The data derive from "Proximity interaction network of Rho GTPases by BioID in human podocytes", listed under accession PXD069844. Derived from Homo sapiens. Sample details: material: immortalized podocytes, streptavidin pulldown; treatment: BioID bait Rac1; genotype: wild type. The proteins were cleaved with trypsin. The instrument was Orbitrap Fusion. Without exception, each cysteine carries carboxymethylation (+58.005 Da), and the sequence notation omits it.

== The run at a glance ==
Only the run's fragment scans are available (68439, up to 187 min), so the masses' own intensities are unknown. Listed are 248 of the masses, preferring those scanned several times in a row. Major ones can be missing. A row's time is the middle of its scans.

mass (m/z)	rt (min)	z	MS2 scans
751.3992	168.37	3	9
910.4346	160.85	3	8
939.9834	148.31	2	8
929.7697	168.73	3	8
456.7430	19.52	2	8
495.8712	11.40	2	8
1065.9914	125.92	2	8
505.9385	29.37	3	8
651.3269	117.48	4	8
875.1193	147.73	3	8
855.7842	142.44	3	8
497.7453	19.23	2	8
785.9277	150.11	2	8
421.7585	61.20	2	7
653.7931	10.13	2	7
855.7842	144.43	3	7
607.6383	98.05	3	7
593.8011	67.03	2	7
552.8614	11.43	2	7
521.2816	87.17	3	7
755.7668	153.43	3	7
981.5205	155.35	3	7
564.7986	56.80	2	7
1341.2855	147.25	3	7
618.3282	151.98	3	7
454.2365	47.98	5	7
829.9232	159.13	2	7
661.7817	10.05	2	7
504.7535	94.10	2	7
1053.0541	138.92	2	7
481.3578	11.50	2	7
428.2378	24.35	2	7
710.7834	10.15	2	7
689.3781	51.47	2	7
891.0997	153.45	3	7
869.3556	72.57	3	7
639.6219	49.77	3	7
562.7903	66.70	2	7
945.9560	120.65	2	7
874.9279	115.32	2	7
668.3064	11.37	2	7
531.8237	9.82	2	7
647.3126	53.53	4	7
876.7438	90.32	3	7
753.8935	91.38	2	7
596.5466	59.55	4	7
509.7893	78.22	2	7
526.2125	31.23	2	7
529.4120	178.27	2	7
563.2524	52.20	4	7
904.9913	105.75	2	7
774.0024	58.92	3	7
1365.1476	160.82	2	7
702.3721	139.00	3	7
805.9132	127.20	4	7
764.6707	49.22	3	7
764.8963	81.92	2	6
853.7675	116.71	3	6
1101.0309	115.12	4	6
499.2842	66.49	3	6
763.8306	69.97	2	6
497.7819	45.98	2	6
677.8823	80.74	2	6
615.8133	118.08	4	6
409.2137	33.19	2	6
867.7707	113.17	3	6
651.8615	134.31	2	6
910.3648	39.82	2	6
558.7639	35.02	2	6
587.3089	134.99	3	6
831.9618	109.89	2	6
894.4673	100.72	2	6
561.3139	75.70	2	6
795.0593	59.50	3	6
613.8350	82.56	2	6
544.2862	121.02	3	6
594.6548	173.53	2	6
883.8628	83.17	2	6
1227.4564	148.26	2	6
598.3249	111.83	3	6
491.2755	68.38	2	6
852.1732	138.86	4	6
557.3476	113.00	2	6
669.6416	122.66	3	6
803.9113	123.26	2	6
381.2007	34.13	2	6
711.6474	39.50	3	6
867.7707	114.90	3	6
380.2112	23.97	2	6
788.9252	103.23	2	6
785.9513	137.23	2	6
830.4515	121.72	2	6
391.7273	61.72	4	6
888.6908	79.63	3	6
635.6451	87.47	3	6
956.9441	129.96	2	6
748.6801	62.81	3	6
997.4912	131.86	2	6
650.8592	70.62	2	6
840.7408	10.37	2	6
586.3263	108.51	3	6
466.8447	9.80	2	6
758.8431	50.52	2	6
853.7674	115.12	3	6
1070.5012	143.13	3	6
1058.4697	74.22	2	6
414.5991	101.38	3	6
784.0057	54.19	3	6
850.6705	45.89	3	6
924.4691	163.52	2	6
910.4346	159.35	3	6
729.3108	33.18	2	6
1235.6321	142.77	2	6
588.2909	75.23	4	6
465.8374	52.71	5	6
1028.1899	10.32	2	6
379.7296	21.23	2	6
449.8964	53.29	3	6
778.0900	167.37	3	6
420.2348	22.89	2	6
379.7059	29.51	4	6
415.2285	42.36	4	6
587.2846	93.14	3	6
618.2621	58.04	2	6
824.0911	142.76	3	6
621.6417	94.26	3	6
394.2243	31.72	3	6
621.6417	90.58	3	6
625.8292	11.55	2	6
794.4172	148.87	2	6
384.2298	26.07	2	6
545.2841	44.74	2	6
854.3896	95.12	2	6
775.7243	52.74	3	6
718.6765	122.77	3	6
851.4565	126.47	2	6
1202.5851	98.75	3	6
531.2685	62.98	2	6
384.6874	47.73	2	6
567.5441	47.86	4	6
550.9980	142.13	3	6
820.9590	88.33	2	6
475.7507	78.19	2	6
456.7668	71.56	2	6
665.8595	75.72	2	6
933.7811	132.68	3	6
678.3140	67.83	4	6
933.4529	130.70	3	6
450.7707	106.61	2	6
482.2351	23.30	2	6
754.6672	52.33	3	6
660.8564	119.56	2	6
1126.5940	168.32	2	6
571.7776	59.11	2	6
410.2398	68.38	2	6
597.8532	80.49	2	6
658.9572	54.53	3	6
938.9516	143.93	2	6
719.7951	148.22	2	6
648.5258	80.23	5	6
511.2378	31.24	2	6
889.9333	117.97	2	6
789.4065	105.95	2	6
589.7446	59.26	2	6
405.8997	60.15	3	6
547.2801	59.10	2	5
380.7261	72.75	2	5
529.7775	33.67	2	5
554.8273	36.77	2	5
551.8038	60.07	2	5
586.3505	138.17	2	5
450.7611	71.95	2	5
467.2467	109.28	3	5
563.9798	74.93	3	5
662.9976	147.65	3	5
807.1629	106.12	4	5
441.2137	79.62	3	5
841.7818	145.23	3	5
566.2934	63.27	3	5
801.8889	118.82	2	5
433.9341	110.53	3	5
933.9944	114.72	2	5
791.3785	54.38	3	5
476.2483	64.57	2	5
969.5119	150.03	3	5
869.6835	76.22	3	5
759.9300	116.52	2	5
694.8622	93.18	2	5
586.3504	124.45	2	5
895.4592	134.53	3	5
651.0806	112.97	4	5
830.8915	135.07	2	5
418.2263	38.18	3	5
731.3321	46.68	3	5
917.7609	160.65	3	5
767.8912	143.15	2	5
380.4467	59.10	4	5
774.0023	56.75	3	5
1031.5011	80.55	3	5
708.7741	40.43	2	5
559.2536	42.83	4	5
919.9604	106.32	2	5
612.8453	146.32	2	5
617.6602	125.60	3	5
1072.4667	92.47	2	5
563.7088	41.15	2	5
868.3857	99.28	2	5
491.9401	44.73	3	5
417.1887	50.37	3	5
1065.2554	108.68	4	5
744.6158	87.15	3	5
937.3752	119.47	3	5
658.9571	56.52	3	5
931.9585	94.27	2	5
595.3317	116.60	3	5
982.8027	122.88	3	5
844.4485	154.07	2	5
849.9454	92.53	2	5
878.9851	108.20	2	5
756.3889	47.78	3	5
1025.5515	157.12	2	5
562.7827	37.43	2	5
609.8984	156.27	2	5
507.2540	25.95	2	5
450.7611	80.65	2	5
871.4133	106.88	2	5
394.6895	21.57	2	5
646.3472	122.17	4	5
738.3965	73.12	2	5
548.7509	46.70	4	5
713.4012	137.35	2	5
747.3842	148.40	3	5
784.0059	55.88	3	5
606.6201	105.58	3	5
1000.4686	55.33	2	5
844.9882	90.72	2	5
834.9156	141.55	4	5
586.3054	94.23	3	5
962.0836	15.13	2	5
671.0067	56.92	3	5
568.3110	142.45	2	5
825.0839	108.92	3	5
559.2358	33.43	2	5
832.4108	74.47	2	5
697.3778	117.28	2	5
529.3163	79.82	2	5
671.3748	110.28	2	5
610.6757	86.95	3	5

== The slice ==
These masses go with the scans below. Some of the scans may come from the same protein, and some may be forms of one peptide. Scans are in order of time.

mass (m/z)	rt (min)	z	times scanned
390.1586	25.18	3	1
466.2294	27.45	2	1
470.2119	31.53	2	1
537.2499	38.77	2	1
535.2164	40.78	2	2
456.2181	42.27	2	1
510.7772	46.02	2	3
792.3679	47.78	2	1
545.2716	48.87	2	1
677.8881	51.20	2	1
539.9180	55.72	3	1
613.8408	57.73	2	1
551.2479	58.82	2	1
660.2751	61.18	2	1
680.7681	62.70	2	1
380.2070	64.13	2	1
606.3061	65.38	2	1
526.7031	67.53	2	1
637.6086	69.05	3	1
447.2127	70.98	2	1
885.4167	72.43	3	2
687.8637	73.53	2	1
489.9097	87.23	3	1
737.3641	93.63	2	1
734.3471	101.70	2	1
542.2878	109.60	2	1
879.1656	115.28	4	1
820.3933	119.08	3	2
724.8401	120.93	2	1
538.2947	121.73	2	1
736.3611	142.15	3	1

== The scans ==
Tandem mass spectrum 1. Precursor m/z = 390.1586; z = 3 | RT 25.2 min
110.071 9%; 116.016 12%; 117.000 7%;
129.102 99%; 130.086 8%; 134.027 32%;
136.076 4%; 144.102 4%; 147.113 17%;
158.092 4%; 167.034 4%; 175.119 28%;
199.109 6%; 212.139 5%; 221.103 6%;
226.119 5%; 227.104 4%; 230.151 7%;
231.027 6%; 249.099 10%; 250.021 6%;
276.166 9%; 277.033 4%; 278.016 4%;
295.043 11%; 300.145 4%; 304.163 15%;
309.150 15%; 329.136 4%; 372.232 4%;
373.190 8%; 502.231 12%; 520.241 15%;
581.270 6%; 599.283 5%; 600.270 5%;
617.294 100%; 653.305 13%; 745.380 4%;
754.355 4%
Likeliest peptide: CCTKPESER
ID confidence: 99%
Fragment matches: 134.027: a1, 158.092: y1-NH3, 175.119: y1, 199.109: int(PE-CO), 212.139: int(TK-H2O), 227.104: int(PE), 230.151: int(TK), 295.043: a2, 300.145: y5-H2O++, 304.163: y2, 309.150: y5++, 373.190: y6++, 502.231: y4-H2O, 520.241: y4, 599.283: y5-H2O, 600.270: y5-NH3, 617.294: y5, 745.380: y6

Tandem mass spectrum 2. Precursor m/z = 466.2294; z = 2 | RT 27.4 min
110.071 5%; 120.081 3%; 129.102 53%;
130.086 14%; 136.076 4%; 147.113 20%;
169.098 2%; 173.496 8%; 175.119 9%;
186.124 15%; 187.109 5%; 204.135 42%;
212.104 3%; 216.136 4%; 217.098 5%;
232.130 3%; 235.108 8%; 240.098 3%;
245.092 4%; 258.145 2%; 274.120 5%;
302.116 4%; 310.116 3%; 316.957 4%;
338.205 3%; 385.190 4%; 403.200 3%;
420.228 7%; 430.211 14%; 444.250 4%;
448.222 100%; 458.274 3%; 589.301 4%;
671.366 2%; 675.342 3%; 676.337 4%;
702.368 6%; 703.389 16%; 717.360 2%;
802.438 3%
Likeliest peptide: no confident match

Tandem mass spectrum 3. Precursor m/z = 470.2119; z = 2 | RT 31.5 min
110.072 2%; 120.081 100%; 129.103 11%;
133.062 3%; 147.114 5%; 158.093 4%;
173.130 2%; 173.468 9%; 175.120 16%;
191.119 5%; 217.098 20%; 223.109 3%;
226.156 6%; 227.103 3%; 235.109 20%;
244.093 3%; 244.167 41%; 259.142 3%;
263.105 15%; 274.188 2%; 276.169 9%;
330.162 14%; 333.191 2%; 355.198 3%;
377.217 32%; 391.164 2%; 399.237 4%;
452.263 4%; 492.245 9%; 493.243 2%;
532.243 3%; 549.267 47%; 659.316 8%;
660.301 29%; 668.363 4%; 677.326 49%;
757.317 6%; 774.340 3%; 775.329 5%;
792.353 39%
Likeliest peptide: FDQGDTTR
ID confidence: 99%
Fragment matches: 120.081: imm(F), 158.093: y1-NH3, 175.120: y1, 235.109: a2, 244.093: int(DQ), 259.142: y2-NH3, 263.105: b2, 276.169: y2, 330.162: y6-H2O++, 377.217: y3, 391.164: b3, 492.245: y4, 532.243: y5-NH3, 549.267: y5, 659.316: y6-H2O, 660.301: y6-NH3, 677.326: y6, 774.340: y7-H2O, 775.329: y7-NH3, 792.353: y7

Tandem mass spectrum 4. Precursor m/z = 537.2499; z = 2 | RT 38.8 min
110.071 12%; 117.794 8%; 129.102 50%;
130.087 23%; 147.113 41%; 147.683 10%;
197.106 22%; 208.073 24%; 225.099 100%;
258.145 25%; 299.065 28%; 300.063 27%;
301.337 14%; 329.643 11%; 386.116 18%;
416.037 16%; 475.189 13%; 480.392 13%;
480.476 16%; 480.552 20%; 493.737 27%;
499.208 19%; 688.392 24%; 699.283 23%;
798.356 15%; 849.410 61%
Likeliest peptide: SHCIAEVEK
ID confidence: 99%
Fragment matches: 110.071: imm(H), 129.102: y1-H2O, 130.087: y1-NH3, 147.113: y1, 197.106: a2, 225.099: b2, 258.145: y2-H2O, 386.116: b3, 475.189: int(CIAE), 493.737: y8++, 499.208: b4, 688.392: y6, 699.283: b6, 798.356: b7, 849.410: y7

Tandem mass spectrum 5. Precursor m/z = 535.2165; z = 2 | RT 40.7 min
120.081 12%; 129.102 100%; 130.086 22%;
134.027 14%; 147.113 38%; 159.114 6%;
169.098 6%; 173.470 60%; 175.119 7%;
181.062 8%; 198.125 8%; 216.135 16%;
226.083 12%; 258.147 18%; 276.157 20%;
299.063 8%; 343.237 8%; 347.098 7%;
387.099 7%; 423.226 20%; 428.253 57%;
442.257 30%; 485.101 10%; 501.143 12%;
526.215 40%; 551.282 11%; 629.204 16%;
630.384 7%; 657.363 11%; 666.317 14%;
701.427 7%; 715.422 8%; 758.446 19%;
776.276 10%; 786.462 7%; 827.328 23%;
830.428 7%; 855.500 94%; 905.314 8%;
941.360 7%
Likeliest peptide: QNCDQFEK
ID confidence: 99%
Fragment matches: 120.081: imm(F), 129.102: y1-H2O, 130.086: y1-NH3, 147.113: y1, 226.083: b2-NH3, 258.147: y2-H2O, 276.157: y2, 387.099: b3-NH3, 423.226: y3, 501.143: b4-H2O, 526.215: prec-H2O++, 551.282: y4, 629.204: b5-H2O, 666.317: y5, 776.276: b6-H2O, 827.328: y6, 905.314: b7-H2O, 941.360: y7

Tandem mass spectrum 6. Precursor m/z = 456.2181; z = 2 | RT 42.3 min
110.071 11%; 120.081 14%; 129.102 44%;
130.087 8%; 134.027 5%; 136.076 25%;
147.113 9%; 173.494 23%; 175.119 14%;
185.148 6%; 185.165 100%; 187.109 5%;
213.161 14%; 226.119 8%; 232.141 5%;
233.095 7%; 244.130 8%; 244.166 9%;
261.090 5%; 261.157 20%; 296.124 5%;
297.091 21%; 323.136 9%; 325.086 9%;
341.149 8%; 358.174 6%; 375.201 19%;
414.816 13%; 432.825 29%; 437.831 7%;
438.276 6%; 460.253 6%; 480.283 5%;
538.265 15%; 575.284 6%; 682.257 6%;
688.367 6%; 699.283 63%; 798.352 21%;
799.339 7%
Likeliest peptide: LVCYNNK
ID confidence: 99%
Fragment matches: 129.102: y1-H2O, 130.087: y1-NH3, 136.076: imm(Y), 147.113: y1, 185.165: a2, 213.161: b2, 233.095: int(VC-CO), 244.130: y2-NH3, 261.090: int(VC), 261.157: y2, 297.091: int(CY-CO), 325.086: int(CY), 358.174: y3-NH3, 375.201: y3, 538.265: y4, 682.257: y5-NH3, 699.283: y5, 798.352: y6

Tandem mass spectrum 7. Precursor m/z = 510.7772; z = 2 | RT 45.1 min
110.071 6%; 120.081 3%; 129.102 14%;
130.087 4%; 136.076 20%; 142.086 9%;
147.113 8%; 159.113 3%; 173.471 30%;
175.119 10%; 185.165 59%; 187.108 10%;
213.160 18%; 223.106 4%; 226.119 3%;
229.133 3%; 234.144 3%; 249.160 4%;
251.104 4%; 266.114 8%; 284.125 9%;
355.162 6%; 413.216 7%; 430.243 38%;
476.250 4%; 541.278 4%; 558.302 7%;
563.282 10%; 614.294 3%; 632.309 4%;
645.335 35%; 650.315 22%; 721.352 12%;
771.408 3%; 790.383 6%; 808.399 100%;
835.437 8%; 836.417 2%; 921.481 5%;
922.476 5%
Likeliest peptide: VIYSQPSAR
ID confidence: 99%
Fragment matches: 136.076: imm(Y), 175.119: y1, 185.165: a2, 213.160: b2, 226.119: int(QP), 229.133: y2-NH3, 251.104: int(YS), 413.216: y4-NH3, 430.243: y4, 541.278: y5-NH3, 558.302: y5, 645.335: y6, 790.383: y7-H2O, 808.399: y7, 921.481: y8

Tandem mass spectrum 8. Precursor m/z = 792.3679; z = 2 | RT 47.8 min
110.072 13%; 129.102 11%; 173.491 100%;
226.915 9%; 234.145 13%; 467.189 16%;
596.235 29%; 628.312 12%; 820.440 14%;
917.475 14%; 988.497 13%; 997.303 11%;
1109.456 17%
Likeliest peptide: [+27.9949]-TAEHEAAQQDLQSK
ID confidence: 40%
Fragment matches: 110.072: imm(H), 129.102: y1-H2O, 234.145: y2, 467.189: b4, 596.235: b5, 917.475: y8, 988.497: y9, 1109.456: b10

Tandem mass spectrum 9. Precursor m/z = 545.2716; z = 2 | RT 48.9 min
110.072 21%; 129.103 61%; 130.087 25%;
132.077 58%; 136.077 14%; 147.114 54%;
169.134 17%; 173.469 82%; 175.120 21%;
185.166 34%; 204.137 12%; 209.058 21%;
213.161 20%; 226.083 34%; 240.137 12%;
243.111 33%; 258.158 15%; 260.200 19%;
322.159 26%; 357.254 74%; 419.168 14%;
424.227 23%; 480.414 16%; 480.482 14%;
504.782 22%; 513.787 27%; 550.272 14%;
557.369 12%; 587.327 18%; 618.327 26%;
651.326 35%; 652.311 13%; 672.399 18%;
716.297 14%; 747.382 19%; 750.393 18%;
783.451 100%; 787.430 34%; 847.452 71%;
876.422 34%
Likeliest peptide: NQPVTLDM[+15.9949]R
ID confidence: 99%
Fragment matches: 175.120: y1, 226.083: b2-NH3, 243.111: b2, 258.158: y2-CH4SO, 322.159: y2, 424.227: y7++, 550.272: y4, 587.327: y5-CH4SO, 651.326: y5, 750.393: y6, 783.451: y7-CH4SO, 847.452: y7

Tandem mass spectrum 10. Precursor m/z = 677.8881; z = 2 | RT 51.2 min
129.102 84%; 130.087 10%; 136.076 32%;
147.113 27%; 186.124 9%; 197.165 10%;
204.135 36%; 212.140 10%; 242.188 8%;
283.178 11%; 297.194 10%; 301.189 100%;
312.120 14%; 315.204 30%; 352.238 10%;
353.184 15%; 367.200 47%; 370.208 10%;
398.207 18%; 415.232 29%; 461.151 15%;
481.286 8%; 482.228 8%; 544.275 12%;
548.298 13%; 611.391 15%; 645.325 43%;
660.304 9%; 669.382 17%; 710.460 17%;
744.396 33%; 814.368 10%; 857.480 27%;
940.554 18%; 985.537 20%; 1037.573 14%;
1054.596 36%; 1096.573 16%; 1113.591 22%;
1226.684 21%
Likeliest peptide: KLQQLVTENPGK
ID confidence: 99%
Fragment matches: 129.102: y1-H2O, 130.087: y1-NH3, 147.113: y1, 186.124: y2-H2O, 204.135: y2, 242.188: b2, 283.178: y3-H2O, 301.189: y3, 352.238: b3-H2O, 370.208: int(LQQ), 398.207: y4-NH3, 415.232: y4, 481.286: b4-NH3, 544.275: y5, 548.298: y10-H2O++, 611.391: b5, 645.325: y6, 669.382: prec-NH3++, 710.460: b6, 744.396: y7, 857.480: y8, 940.554: b8, 985.537: y9, 1037.573: b9-NH3, 1054.596: b9, 1096.573: y10-NH3, 1113.591: y10, 1226.684: y11

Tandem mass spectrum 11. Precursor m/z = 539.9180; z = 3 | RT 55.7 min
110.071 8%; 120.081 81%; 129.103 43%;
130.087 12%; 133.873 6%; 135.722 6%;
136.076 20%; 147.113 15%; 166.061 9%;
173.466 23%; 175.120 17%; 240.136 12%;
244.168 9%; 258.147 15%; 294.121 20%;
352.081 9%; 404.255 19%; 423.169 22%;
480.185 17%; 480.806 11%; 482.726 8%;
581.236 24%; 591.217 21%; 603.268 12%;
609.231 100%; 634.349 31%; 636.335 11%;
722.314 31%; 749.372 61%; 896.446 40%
Likeliest peptide: [+27.9949]-HQEGEIFDTEKEK
ID confidence: 90%
Fragment matches: 110.071: imm(H), 120.081: imm(F), 129.103: y1-H2O, 130.087: y1-NH3, 147.113: y1, 166.061: b1, 258.147: y2-H2O, 294.121: b2, 404.255: y3, 423.169: b3, 480.185: b4, 581.236: a5, 591.217: b5-H2O, 609.231: b5, 634.349: y5, 722.314: b6, 749.372: y6, 896.446: y7

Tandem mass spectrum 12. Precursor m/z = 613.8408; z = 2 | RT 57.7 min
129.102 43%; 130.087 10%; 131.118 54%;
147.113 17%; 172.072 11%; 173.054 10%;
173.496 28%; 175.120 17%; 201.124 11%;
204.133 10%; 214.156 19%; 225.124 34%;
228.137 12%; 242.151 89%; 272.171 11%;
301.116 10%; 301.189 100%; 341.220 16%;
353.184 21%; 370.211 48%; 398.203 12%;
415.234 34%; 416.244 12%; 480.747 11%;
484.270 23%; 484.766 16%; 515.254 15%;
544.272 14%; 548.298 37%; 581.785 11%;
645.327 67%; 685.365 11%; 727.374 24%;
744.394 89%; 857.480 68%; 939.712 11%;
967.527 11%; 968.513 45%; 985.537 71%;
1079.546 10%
Against scan 10, the neutral mass is about 128.09 Da lighter. Recurring here: scan 10's y2, y3, y4, y5, y6, y7, y8 and y9.
Likeliest peptide: LQQLVTENPGK
ID confidence: 99%
Fragment matches: 129.102: y1-H2O, 130.087: y1-NH3, 147.113: y1, 201.124: int(VT), 204.133: y2, 214.156: a2, 225.124: b2-NH3, 242.151: b2, 301.189: y3, 341.220: int(QLV), 353.184: b3-NH3, 370.211: b3, 398.203: y4-NH3, 415.234: y4, 484.270: y9-H2O++, 484.766: y9-NH3++, 544.272: y5, 548.298: y10-H2O++, 645.327: y6, 727.374: y7-NH3, 744.394: y7, 857.480: y8, 967.527: y9-H2O, 968.513: y9-NH3, 985.537: y9

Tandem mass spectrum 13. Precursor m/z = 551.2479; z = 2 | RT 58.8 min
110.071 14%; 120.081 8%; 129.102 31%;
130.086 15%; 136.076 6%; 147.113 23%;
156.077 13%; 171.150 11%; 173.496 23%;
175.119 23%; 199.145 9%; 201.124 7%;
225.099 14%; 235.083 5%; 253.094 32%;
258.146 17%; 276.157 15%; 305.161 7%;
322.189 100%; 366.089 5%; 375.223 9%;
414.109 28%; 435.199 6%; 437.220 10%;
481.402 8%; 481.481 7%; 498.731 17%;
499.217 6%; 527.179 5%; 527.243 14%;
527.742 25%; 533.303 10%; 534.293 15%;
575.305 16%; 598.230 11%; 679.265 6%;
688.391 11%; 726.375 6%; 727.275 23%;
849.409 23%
Compared with scan 4, this peptide measures about 28.00 Da heavier. Recurring here: that scan's y1, y6 and y7. Moved by the same mass: that scan's b2 to 253.094, b3 to 414.109, b6 to 727.275.
Likeliest peptide: [+27.9949]-SHCIAEVEK
ID confidence: 85%
Could also be: S[+27.9949]HCIAEVEK (5%)
The site of the modification is ambiguous.
Fragment matches (top candidate): 110.071: imm(H), 129.102: y1-H2O, 130.086: y1-NH3, 147.113: y1, 225.099: a2, 235.083: b2-H2O, 253.094: b2, 258.146: y2-H2O, 276.157: y2, 375.223: y3, 414.109: b3, 575.305: y5, 598.230: b5, 688.391: y6, 727.275: b6, 849.409: y7

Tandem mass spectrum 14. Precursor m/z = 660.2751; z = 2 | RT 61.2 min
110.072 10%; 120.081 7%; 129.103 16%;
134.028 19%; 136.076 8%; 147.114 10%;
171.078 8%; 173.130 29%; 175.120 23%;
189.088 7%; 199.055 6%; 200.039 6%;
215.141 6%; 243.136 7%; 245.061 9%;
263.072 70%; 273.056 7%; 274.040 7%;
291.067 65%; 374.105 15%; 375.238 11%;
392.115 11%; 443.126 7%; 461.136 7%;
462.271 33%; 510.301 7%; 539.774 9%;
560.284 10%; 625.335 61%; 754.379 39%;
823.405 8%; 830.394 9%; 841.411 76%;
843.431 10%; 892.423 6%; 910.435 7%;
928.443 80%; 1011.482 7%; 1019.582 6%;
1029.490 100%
Likeliest peptide: CETSSEYSSLR
ID confidence: 99%
Fragment matches: 134.028: a1, 136.076: imm(Y), 171.078: int(TS-H2O), 175.120: y1, 189.088: int(TS), 263.072: a2, 273.056: b2-H2O, 291.067: b2, 374.105: b3-H2O, 375.238: y3, 392.115: b3, 461.136: b4-H2O, 462.271: y4, 625.335: y5, 754.379: y6, 823.405: y7-H2O, 841.411: y7, 910.435: y8-H2O, 928.443: y8, 1011.482: y9-H2O, 1029.490: y9

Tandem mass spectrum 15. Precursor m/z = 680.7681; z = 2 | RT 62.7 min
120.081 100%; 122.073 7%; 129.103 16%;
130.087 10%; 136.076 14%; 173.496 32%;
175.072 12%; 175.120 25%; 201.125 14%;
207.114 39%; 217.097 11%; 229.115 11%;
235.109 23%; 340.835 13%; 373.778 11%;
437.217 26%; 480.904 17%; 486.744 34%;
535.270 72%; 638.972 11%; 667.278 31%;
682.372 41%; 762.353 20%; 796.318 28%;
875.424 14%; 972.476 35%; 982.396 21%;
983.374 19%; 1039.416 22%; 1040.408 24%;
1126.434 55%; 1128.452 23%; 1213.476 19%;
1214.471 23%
Likeliest peptide: FSSGGEEDDFDR
ID confidence: 99%
Fragment matches: 120.081: imm(F), 175.072: int(SS), 175.120: y1, 207.114: a2, 217.097: b2-H2O, 235.109: b2, 437.217: y3, 667.278: y5, 796.318: y6, 982.396: y8, 1039.416: y9, 1126.434: y10, 1213.476: y11, 1214.471: y11 13C

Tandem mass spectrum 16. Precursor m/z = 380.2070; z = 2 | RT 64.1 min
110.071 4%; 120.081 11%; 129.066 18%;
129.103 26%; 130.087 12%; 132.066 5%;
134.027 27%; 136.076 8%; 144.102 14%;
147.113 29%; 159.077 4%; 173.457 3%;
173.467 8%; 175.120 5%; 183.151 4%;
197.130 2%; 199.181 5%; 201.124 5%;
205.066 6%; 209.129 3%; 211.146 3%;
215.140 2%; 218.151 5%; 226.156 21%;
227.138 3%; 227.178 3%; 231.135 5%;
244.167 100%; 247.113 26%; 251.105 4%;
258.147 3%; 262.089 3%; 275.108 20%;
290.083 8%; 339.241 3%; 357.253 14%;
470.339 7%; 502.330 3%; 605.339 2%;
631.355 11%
Likeliest peptide: GACLLPK
ID confidence: 99%
Fragment matches: 129.066: b2, 129.103: y1-H2O, 130.087: y1-NH3, 147.113: y1, 183.151: int(LP-CO), 199.181: int(LL-CO), 211.146: int(LP), 226.156: y2-H2O, 227.138: y2-NH3, 227.178: int(LL), 244.167: y2, 247.113: int(CL-CO), 262.089: a3, 275.108: int(CL), 290.083: b3, 339.241: y3-H2O, 357.253: y3, 470.339: y4, 631.355: y5

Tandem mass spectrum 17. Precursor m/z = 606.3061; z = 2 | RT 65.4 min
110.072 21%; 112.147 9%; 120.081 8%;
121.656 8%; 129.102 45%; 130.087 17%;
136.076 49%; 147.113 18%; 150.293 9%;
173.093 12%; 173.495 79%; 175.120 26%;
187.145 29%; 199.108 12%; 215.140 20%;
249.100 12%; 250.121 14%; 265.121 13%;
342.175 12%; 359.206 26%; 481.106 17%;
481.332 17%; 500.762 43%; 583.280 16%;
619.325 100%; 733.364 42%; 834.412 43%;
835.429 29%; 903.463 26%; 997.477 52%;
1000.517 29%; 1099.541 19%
Likeliest peptide: ITYTNPYPSR
ID confidence: 99%
Fragment matches: 136.076: imm(Y), 175.120: y1, 187.145: a2, 215.140: b2, 265.121: int(TY), 342.175: y3-NH3, 359.206: y3, 619.325: y5, 733.364: y6, 834.412: y7, 997.477: y8

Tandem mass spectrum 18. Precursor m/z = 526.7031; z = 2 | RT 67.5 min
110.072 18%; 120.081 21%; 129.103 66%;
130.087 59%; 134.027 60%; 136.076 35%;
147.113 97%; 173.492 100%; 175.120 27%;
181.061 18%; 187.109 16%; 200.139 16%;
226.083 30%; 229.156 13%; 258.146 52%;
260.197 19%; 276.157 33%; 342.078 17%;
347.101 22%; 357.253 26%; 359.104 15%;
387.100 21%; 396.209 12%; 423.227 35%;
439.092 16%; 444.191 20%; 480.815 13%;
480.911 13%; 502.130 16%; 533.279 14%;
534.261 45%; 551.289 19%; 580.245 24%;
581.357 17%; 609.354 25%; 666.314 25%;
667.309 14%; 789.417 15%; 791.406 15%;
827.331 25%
Against scan 5, the neutral mass is about 17.03 Da lighter. The peaks in common include that scan's y1, y2, y3, y4, y5 and y6.
Likeliest peptide: [-17.0265]-QNCDQFEK
ID confidence: 99%
Fragment matches: 120.081: imm(F), 129.103: y1-H2O, 130.087: y1-NH3, 147.113: y1, 226.083: b2, 258.146: y2-H2O, 276.157: y2, 359.104: a3, 387.100: b3, 423.227: y3, 502.130: b4, 533.279: y4-H2O, 534.261: y4-NH3, 551.289: y4, 666.314: y5, 827.331: y6

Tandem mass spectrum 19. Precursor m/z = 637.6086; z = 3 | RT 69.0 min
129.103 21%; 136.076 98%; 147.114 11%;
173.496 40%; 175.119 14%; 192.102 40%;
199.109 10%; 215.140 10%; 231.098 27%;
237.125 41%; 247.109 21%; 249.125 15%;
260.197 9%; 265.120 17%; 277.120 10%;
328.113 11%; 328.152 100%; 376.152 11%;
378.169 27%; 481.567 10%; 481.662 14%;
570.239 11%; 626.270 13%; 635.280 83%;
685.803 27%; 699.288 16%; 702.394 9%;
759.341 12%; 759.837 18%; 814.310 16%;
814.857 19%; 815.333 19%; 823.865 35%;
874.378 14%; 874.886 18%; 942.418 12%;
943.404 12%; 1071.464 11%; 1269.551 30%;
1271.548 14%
Likeliest peptide: YTEFTPTEKDEYACR
ID confidence: 99%
Fragment matches: 136.076: imm(Y), 175.119: y1, 199.109: int(TP), 231.098: int(TE), 237.125: a2, 247.109: b2-H2O, 249.125: int(FT), 265.120: b2, 277.120: int(EF), 328.152: int(PTE), 376.152: b3-H2O, 378.169: int(TEF), 570.239: y4, 626.270: y10-H2O++, 635.280: y10++, 685.803: y11++, 699.288: y5, 759.341: y12++, 759.837: y12++ 13C, 814.310: y6, 814.857: y13-H2O++, 823.865: y13++, 874.378: y14++, 874.886: y14++ 13C, 1269.551: y10

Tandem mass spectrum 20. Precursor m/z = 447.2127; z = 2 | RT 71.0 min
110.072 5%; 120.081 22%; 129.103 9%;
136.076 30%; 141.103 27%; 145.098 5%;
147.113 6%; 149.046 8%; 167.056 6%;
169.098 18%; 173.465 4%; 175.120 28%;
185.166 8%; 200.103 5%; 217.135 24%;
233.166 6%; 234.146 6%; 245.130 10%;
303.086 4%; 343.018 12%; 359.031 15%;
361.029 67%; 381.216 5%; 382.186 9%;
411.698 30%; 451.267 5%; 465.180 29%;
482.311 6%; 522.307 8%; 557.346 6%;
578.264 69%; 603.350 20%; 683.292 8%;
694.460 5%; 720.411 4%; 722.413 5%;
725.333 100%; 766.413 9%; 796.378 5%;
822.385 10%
Likeliest peptide: APFLCER
ID confidence: 99%
Fragment matches: 120.081: imm(F), 141.103: a2, 169.098: b2, 175.120: y1, 217.135: int(PF-CO), 245.130: int(PF), 411.698: y6++, 465.180: y3, 578.264: y4, 725.333: y5, 822.385: y6

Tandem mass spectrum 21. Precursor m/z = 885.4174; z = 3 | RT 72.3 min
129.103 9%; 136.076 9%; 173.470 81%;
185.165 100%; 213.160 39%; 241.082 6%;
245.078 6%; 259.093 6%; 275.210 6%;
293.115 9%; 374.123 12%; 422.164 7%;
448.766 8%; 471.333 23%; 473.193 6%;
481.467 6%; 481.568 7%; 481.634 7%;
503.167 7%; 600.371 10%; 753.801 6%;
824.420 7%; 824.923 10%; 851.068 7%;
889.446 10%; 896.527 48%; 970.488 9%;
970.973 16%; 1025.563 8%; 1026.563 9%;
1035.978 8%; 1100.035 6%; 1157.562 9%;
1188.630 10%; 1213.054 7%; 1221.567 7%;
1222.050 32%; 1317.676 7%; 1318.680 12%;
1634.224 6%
Likeliest peptide: IVEDEEYETTQEYEPAQEPVKK
ID confidence: 90%
Fragment matches: 129.103: y1-H2O, 136.076: imm(Y), 185.165: a2, 213.160: b2, 241.082: int(EE-H2O), 245.078: int(ED), 259.093: int(EE), 275.210: y2, 293.115: int(EY), 374.123: int(EDE), 448.766: y8++, 471.333: y4, 473.193: int(VEDE), 503.167: int(EDEE), 600.371: y5, 824.420: y14++, 824.923: y14++ 13C, 896.527: y8, 970.488: y16++, 1025.563: y9, 1026.563: y9 13C, 1188.630: y10, 1213.054: y20-NH3++, 1221.567: y20++, 1317.676: y11

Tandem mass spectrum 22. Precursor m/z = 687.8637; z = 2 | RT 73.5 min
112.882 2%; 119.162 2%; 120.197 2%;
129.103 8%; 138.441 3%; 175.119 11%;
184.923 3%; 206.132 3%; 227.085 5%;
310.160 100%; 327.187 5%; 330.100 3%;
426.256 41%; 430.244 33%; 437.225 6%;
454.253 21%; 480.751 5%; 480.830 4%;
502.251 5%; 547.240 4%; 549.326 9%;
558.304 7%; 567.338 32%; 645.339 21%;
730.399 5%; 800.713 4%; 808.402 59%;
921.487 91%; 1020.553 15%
Relative to scan 7, the neutral mass is about 354.17 Da heavier. Shared peaks include scan 7's y1, y4, y5, y6, y7 and y8. Shifted by that mass: that scan's b2 to 567.338 (b3 here).
Likeliest peptide: K[+226.0776]VIYSQPSAR
ID confidence: 90%
Fragment matches: 175.119: y1, 327.187: a1, 426.256: a2, 430.244: y4, 437.225: b2-NH3, 454.253: b2, 549.326: b3-H2O, 558.304: y5, 567.338: b3, 645.339: y6, 730.399: b4, 808.402: y7, 921.487: y8, 1020.553: y9

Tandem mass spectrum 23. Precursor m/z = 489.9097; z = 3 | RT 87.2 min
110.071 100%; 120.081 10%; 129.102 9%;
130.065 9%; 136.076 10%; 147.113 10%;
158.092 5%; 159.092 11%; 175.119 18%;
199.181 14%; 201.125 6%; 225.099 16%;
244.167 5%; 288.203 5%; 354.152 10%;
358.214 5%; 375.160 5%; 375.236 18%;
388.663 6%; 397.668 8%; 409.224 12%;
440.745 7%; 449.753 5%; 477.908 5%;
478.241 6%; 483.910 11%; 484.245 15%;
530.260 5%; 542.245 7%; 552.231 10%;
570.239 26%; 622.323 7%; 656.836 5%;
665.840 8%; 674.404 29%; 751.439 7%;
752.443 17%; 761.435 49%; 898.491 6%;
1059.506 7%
Likeliest peptide: HSALCHSWLSLR
ID confidence: 99%
Fragment matches: 110.071: imm(H), 158.092: y1-NH3, 159.092: imm(W), 175.119: y1, 201.125: int(LS), 225.099: b2, 288.203: y2, 354.152: b6++, 358.214: y3-NH3, 375.236: y3, 388.663: b7-H2O++, 397.668: b7++, 409.224: b4, 440.745: y7-H2O++, 449.753: y7++, 483.910: prec-H2O+++, 484.245: prec-NH3+++, 530.260: y8++, 542.245: a5, 552.231: b5-H2O, 570.239: b5, 622.323: y10++, 656.836: y11-H2O++, 665.840: y11++, 674.404: y5, 761.435: y6, 898.491: y7, 1059.506: y8

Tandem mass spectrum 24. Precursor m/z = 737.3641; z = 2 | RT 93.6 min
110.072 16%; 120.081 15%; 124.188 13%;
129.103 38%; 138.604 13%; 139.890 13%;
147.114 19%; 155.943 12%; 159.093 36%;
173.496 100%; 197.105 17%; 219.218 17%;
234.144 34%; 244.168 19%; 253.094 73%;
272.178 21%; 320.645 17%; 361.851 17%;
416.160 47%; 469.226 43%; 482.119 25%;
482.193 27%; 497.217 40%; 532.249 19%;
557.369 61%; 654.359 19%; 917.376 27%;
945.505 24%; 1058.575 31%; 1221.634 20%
Likeliest peptide: [+27.9949]-SHYLADSDPLISK
ID confidence: 45%
Could also be: S[+27.9949]HYLADSDPLISK (40%)
The site of the modification is ambiguous.
Fragment matches (top candidate): 110.072: imm(H), 129.103: y1-H2O, 147.114: y1, 234.144: y2, 253.094: b2, 416.160: b3, 557.369: y5, 917.376: b8, 945.505: y9, 1058.575: y10, 1221.634: y11

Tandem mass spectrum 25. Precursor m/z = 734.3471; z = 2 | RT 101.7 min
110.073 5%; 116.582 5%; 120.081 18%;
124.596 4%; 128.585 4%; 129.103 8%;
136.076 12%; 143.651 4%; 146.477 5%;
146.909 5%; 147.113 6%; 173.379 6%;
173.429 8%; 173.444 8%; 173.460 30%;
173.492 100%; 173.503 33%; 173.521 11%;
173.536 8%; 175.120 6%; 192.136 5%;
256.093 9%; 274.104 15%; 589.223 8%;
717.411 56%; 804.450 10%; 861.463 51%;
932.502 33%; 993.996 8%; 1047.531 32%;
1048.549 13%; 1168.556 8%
Likeliest peptide: DGTFDAGSPGFQLR
ID confidence: 99%
Fragment matches: 120.081: imm(F), 175.120: y1, 256.093: b3-H2O, 274.104: b3, 589.223: b6-H2O, 717.411: y6, 804.450: y7, 861.463: y8, 932.502: y9, 1047.531: y10

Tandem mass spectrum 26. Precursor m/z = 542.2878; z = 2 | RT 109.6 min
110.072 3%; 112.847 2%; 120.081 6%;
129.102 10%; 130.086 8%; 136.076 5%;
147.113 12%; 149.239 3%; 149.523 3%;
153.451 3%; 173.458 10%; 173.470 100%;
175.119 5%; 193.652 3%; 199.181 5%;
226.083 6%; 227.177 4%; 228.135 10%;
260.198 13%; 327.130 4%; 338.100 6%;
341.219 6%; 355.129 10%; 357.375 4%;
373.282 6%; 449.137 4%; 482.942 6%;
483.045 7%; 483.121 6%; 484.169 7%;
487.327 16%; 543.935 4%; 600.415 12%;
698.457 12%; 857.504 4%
Likeliest peptide: [-17.0265]-QNEELNLLK
ID confidence: 99%
Fragment matches: 129.102: y1-H2O, 130.086: y1-NH3, 147.113: y1, 226.083: b2, 260.198: y2, 327.130: a3, 338.100: b3-NH3, 341.219: int(LNL), 355.129: b3, 373.282: y3, 484.169: b4, 487.327: y4, 600.415: y5

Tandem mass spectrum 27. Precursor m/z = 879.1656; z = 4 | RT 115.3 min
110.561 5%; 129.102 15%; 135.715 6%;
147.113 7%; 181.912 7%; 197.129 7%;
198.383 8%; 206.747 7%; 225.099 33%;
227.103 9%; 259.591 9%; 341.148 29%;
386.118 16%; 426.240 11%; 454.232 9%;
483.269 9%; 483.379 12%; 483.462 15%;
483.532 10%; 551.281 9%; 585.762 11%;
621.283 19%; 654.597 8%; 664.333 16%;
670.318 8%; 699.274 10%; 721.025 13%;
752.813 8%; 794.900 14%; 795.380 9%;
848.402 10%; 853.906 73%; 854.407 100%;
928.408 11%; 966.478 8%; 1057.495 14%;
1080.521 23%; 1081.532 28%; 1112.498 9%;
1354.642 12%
Relative to scan 4, the neutral mass is about 2440.15 Da heavier. Shared peaks include scan 4's b2, b3, b6 and y1.
Likeliest peptide: SHCIAEVEKDAIPENLPPLTADFAEDKDVCK
ID confidence: 90%
Fragment matches: 129.102: y1-H2O, 147.113: y1, 225.099: b2, 341.148: int(PEN), 386.118: b3, 454.232: int(IPEN), 585.762: b10++, 621.283: b11++, 699.274: b6, 853.906: y15++, 854.407: y15++ 13C, 1080.521: y19++, 1112.498: y9, 1354.642: b12

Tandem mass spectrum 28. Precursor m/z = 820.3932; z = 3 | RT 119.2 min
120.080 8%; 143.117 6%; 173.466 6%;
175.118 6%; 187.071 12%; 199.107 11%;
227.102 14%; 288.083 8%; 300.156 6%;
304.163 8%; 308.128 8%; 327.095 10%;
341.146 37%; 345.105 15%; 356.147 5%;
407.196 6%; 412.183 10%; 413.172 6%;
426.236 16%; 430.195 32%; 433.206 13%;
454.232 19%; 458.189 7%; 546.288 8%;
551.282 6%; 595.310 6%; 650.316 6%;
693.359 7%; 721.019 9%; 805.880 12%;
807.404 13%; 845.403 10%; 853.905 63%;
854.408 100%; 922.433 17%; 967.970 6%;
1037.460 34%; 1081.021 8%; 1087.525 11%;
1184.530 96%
Likeliest peptide: DAIPENLPPLTADFAEDKDVCK
ID confidence: 90%
Fragment matches: 120.080: imm(F), 187.071: b2, 300.156: b3, 308.128: y2, 407.196: y3, 650.316: y5, 845.403: y15-NH3++, 853.905: y15++, 854.408: y15++ 13C
Another precursor seems to contribute: GDDGIFDDNFIEER (2+, m/z 821.36): 175.118: y1, 288.083: b3, 304.163: y2, 345.105: b4, 433.206: y3, 458.189: b5, 546.288: y4, 693.359: y5, 807.404: y6, 1037.460: y8, 1184.530: y9

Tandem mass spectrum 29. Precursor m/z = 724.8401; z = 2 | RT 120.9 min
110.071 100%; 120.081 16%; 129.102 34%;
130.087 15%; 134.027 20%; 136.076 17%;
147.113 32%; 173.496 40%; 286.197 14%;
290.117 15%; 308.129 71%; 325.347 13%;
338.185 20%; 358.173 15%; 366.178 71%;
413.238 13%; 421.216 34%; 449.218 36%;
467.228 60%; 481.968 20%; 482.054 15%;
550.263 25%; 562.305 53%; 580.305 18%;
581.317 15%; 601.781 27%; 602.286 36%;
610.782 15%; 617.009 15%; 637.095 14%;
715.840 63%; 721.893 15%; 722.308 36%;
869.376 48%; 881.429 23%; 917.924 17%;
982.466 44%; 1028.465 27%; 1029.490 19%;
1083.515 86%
Likeliest peptide: [+27.9949]-SLHTLFGDELCK
ID confidence: 90%
Fragment matches: 110.071: imm(H), 120.081: imm(F), 129.102: y1-H2O, 130.087: y1-NH3, 147.113: y1, 290.117: y2-H2O, 308.129: y2, 338.185: a3, 366.178: b3, 421.216: y3, 449.218: b4-H2O, 467.228: b4, 550.263: y4, 562.305: b5-H2O, 580.305: b5, 601.781: y10-H2O++, 602.286: y10-NH3++, 610.782: y10++, 715.840: prec-H2O++, 722.308: y6, 869.376: y7, 881.429: b8-H2O, 982.466: y8, 1028.465: b9, 1083.515: y9

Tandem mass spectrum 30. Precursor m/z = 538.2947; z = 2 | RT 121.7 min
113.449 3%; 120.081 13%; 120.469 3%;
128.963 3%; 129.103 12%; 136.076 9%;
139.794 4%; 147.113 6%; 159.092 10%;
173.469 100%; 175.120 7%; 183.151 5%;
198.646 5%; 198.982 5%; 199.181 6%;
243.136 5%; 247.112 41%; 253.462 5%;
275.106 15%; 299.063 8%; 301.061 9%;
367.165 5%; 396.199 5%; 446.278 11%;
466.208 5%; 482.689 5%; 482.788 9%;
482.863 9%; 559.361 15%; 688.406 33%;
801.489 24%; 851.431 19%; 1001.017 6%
Likeliest peptide: CLIEILASR
ID confidence: 99%
Fragment matches: 175.120: y1, 247.112: a2, 275.106: b2, 446.278: y4, 559.361: y5, 688.406: y6, 801.489: y7

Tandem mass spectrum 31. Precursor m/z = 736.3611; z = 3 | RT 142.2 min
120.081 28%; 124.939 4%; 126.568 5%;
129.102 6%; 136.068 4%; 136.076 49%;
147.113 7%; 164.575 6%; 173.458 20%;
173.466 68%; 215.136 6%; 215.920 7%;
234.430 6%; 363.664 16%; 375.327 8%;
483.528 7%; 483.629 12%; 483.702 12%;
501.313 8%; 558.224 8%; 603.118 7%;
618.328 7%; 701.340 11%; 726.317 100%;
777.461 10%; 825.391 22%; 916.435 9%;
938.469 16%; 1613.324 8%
Likeliest peptide: ITEEEVISGFYLVPACSYK via the M+1 peak
ID confidence: 90%
Fragment matches: 120.081: imm(F), 129.102: y1-H2O, 136.076: imm(Y), 147.113: y1, 215.136: b2, 363.664: y6++, 558.224: y4, 701.340: b6, 726.317: y6, 825.391: y7, 938.469: y8

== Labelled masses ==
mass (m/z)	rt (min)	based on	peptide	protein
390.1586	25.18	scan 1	CCTKPESER	ALB of Bos taurus, a contaminant
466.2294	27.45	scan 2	not assigned	-
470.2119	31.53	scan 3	FDQGDTTR	F11R
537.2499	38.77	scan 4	SHCIAEVEK	ALB of Bos taurus, a contaminant
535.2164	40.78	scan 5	QNCDQFEK	ALB of Bos taurus, a contaminant
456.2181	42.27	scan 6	LVCYNNK	F11R
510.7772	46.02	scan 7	VIYSQPSAR	F11R
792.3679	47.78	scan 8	[+27.9949]-TAEHEAAQQDLQSK (only a guess)	KTN1, if the peptide is right
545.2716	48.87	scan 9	NQPVTLDM[+15.9949]R	MB21D2
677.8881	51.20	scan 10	KLQQLVTENPGK	MB21D2
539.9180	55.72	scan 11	[+27.9949]-HQEGEIFDTEKEK	RPL6
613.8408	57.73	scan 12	LQQLVTENPGK	MB21D2
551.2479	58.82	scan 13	[+27.9949]-SHCIAEVEK (site uncertain)	ALB of Bos taurus, a contaminant
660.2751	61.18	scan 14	CETSSEYSSLR	NRG1
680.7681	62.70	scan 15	FSSGGEEDDFDR	ABLIM3
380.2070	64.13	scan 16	GACLLPK	ALB of Bos taurus, a contaminant
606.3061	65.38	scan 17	ITYTNPYPSR	NPHP4
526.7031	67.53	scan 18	[-17.0265]-QNCDQFEK	ALB of Bos taurus, a contaminant
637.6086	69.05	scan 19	YTEFTPTEKDEYACR	B2M
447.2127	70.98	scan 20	APFLCER	TXNDC9
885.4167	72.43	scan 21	IVEDEEYETTQEYEPAQEPVKK	NRG1
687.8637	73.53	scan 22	K[+226.0776]VIYSQPSAR	F11R
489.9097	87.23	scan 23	HSALCHSWLSLR	MB21D2
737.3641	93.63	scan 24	[+27.9949]-SHYLADSDPLISK (site uncertain)	ABLIM3
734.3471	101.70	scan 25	DGTFDAGSPGFQLR	NPHP4
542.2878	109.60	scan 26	[-17.0265]-QNEELNLLK	KTN1
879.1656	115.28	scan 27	SHCIAEVEKDAIPENLPPLTADFAEDKDVCK	ALB of Bos taurus, a contaminant
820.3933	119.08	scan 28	DAIPENLPPLTADFAEDKDVCK	ALB of Bos taurus, a contaminant
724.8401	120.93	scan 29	[+27.9949]-SLHTLFGDELCK	ALB of Bos taurus, a contaminant
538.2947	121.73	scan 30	CLIEILASR	ANXA6 (or a close relative)
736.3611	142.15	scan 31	ITEEEVISGFYLVPACSYK via the M+1 peak	MB21D2

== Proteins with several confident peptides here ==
- Scans 1, 4, 5, 13, 16, 18, 27, 28 and 29: 7 peptides of Albumin (ALB, P02769, Bos taurus), a common contaminant. These scans cover residues 89-100, 198-204, 310-340, 413-420 and 460-468 of its 607 residues.
- Scans 3, 6, 7 and 22: 4 peptides of Junctional adhesion molecule A (F11R, Q9Y624). These scans cover residues 64-78 and 277-286 of its 299 residues.
- Scans 9, 10, 12, 23 and 31: 5 peptides of Nucleotidyltransferase MB21D2 (MB21D2, Q8IYB1). These scans cover residues 131-151, 262-280 and 457-468 of its 491 residues.
- Scans 14 and 21: 2 peptides of Pro-neuregulin-1, membrane-bound isoform (NRG1, Q02297). These scans cover residues 57-67 and 519-540 of its 640 residues.
- Scans 15 and 24: 2 peptides of Actin-binding LIM protein 3 (ABLIM3, O94929). These scans cover residues 502-513 and 570-582 of its 683 residues.
- Scans 17 and 25: 2 peptides of Nephrocystin-4 (NPHP4, O75161). These scans cover residues 709-722 and 1350-1359 of its 1426 residues.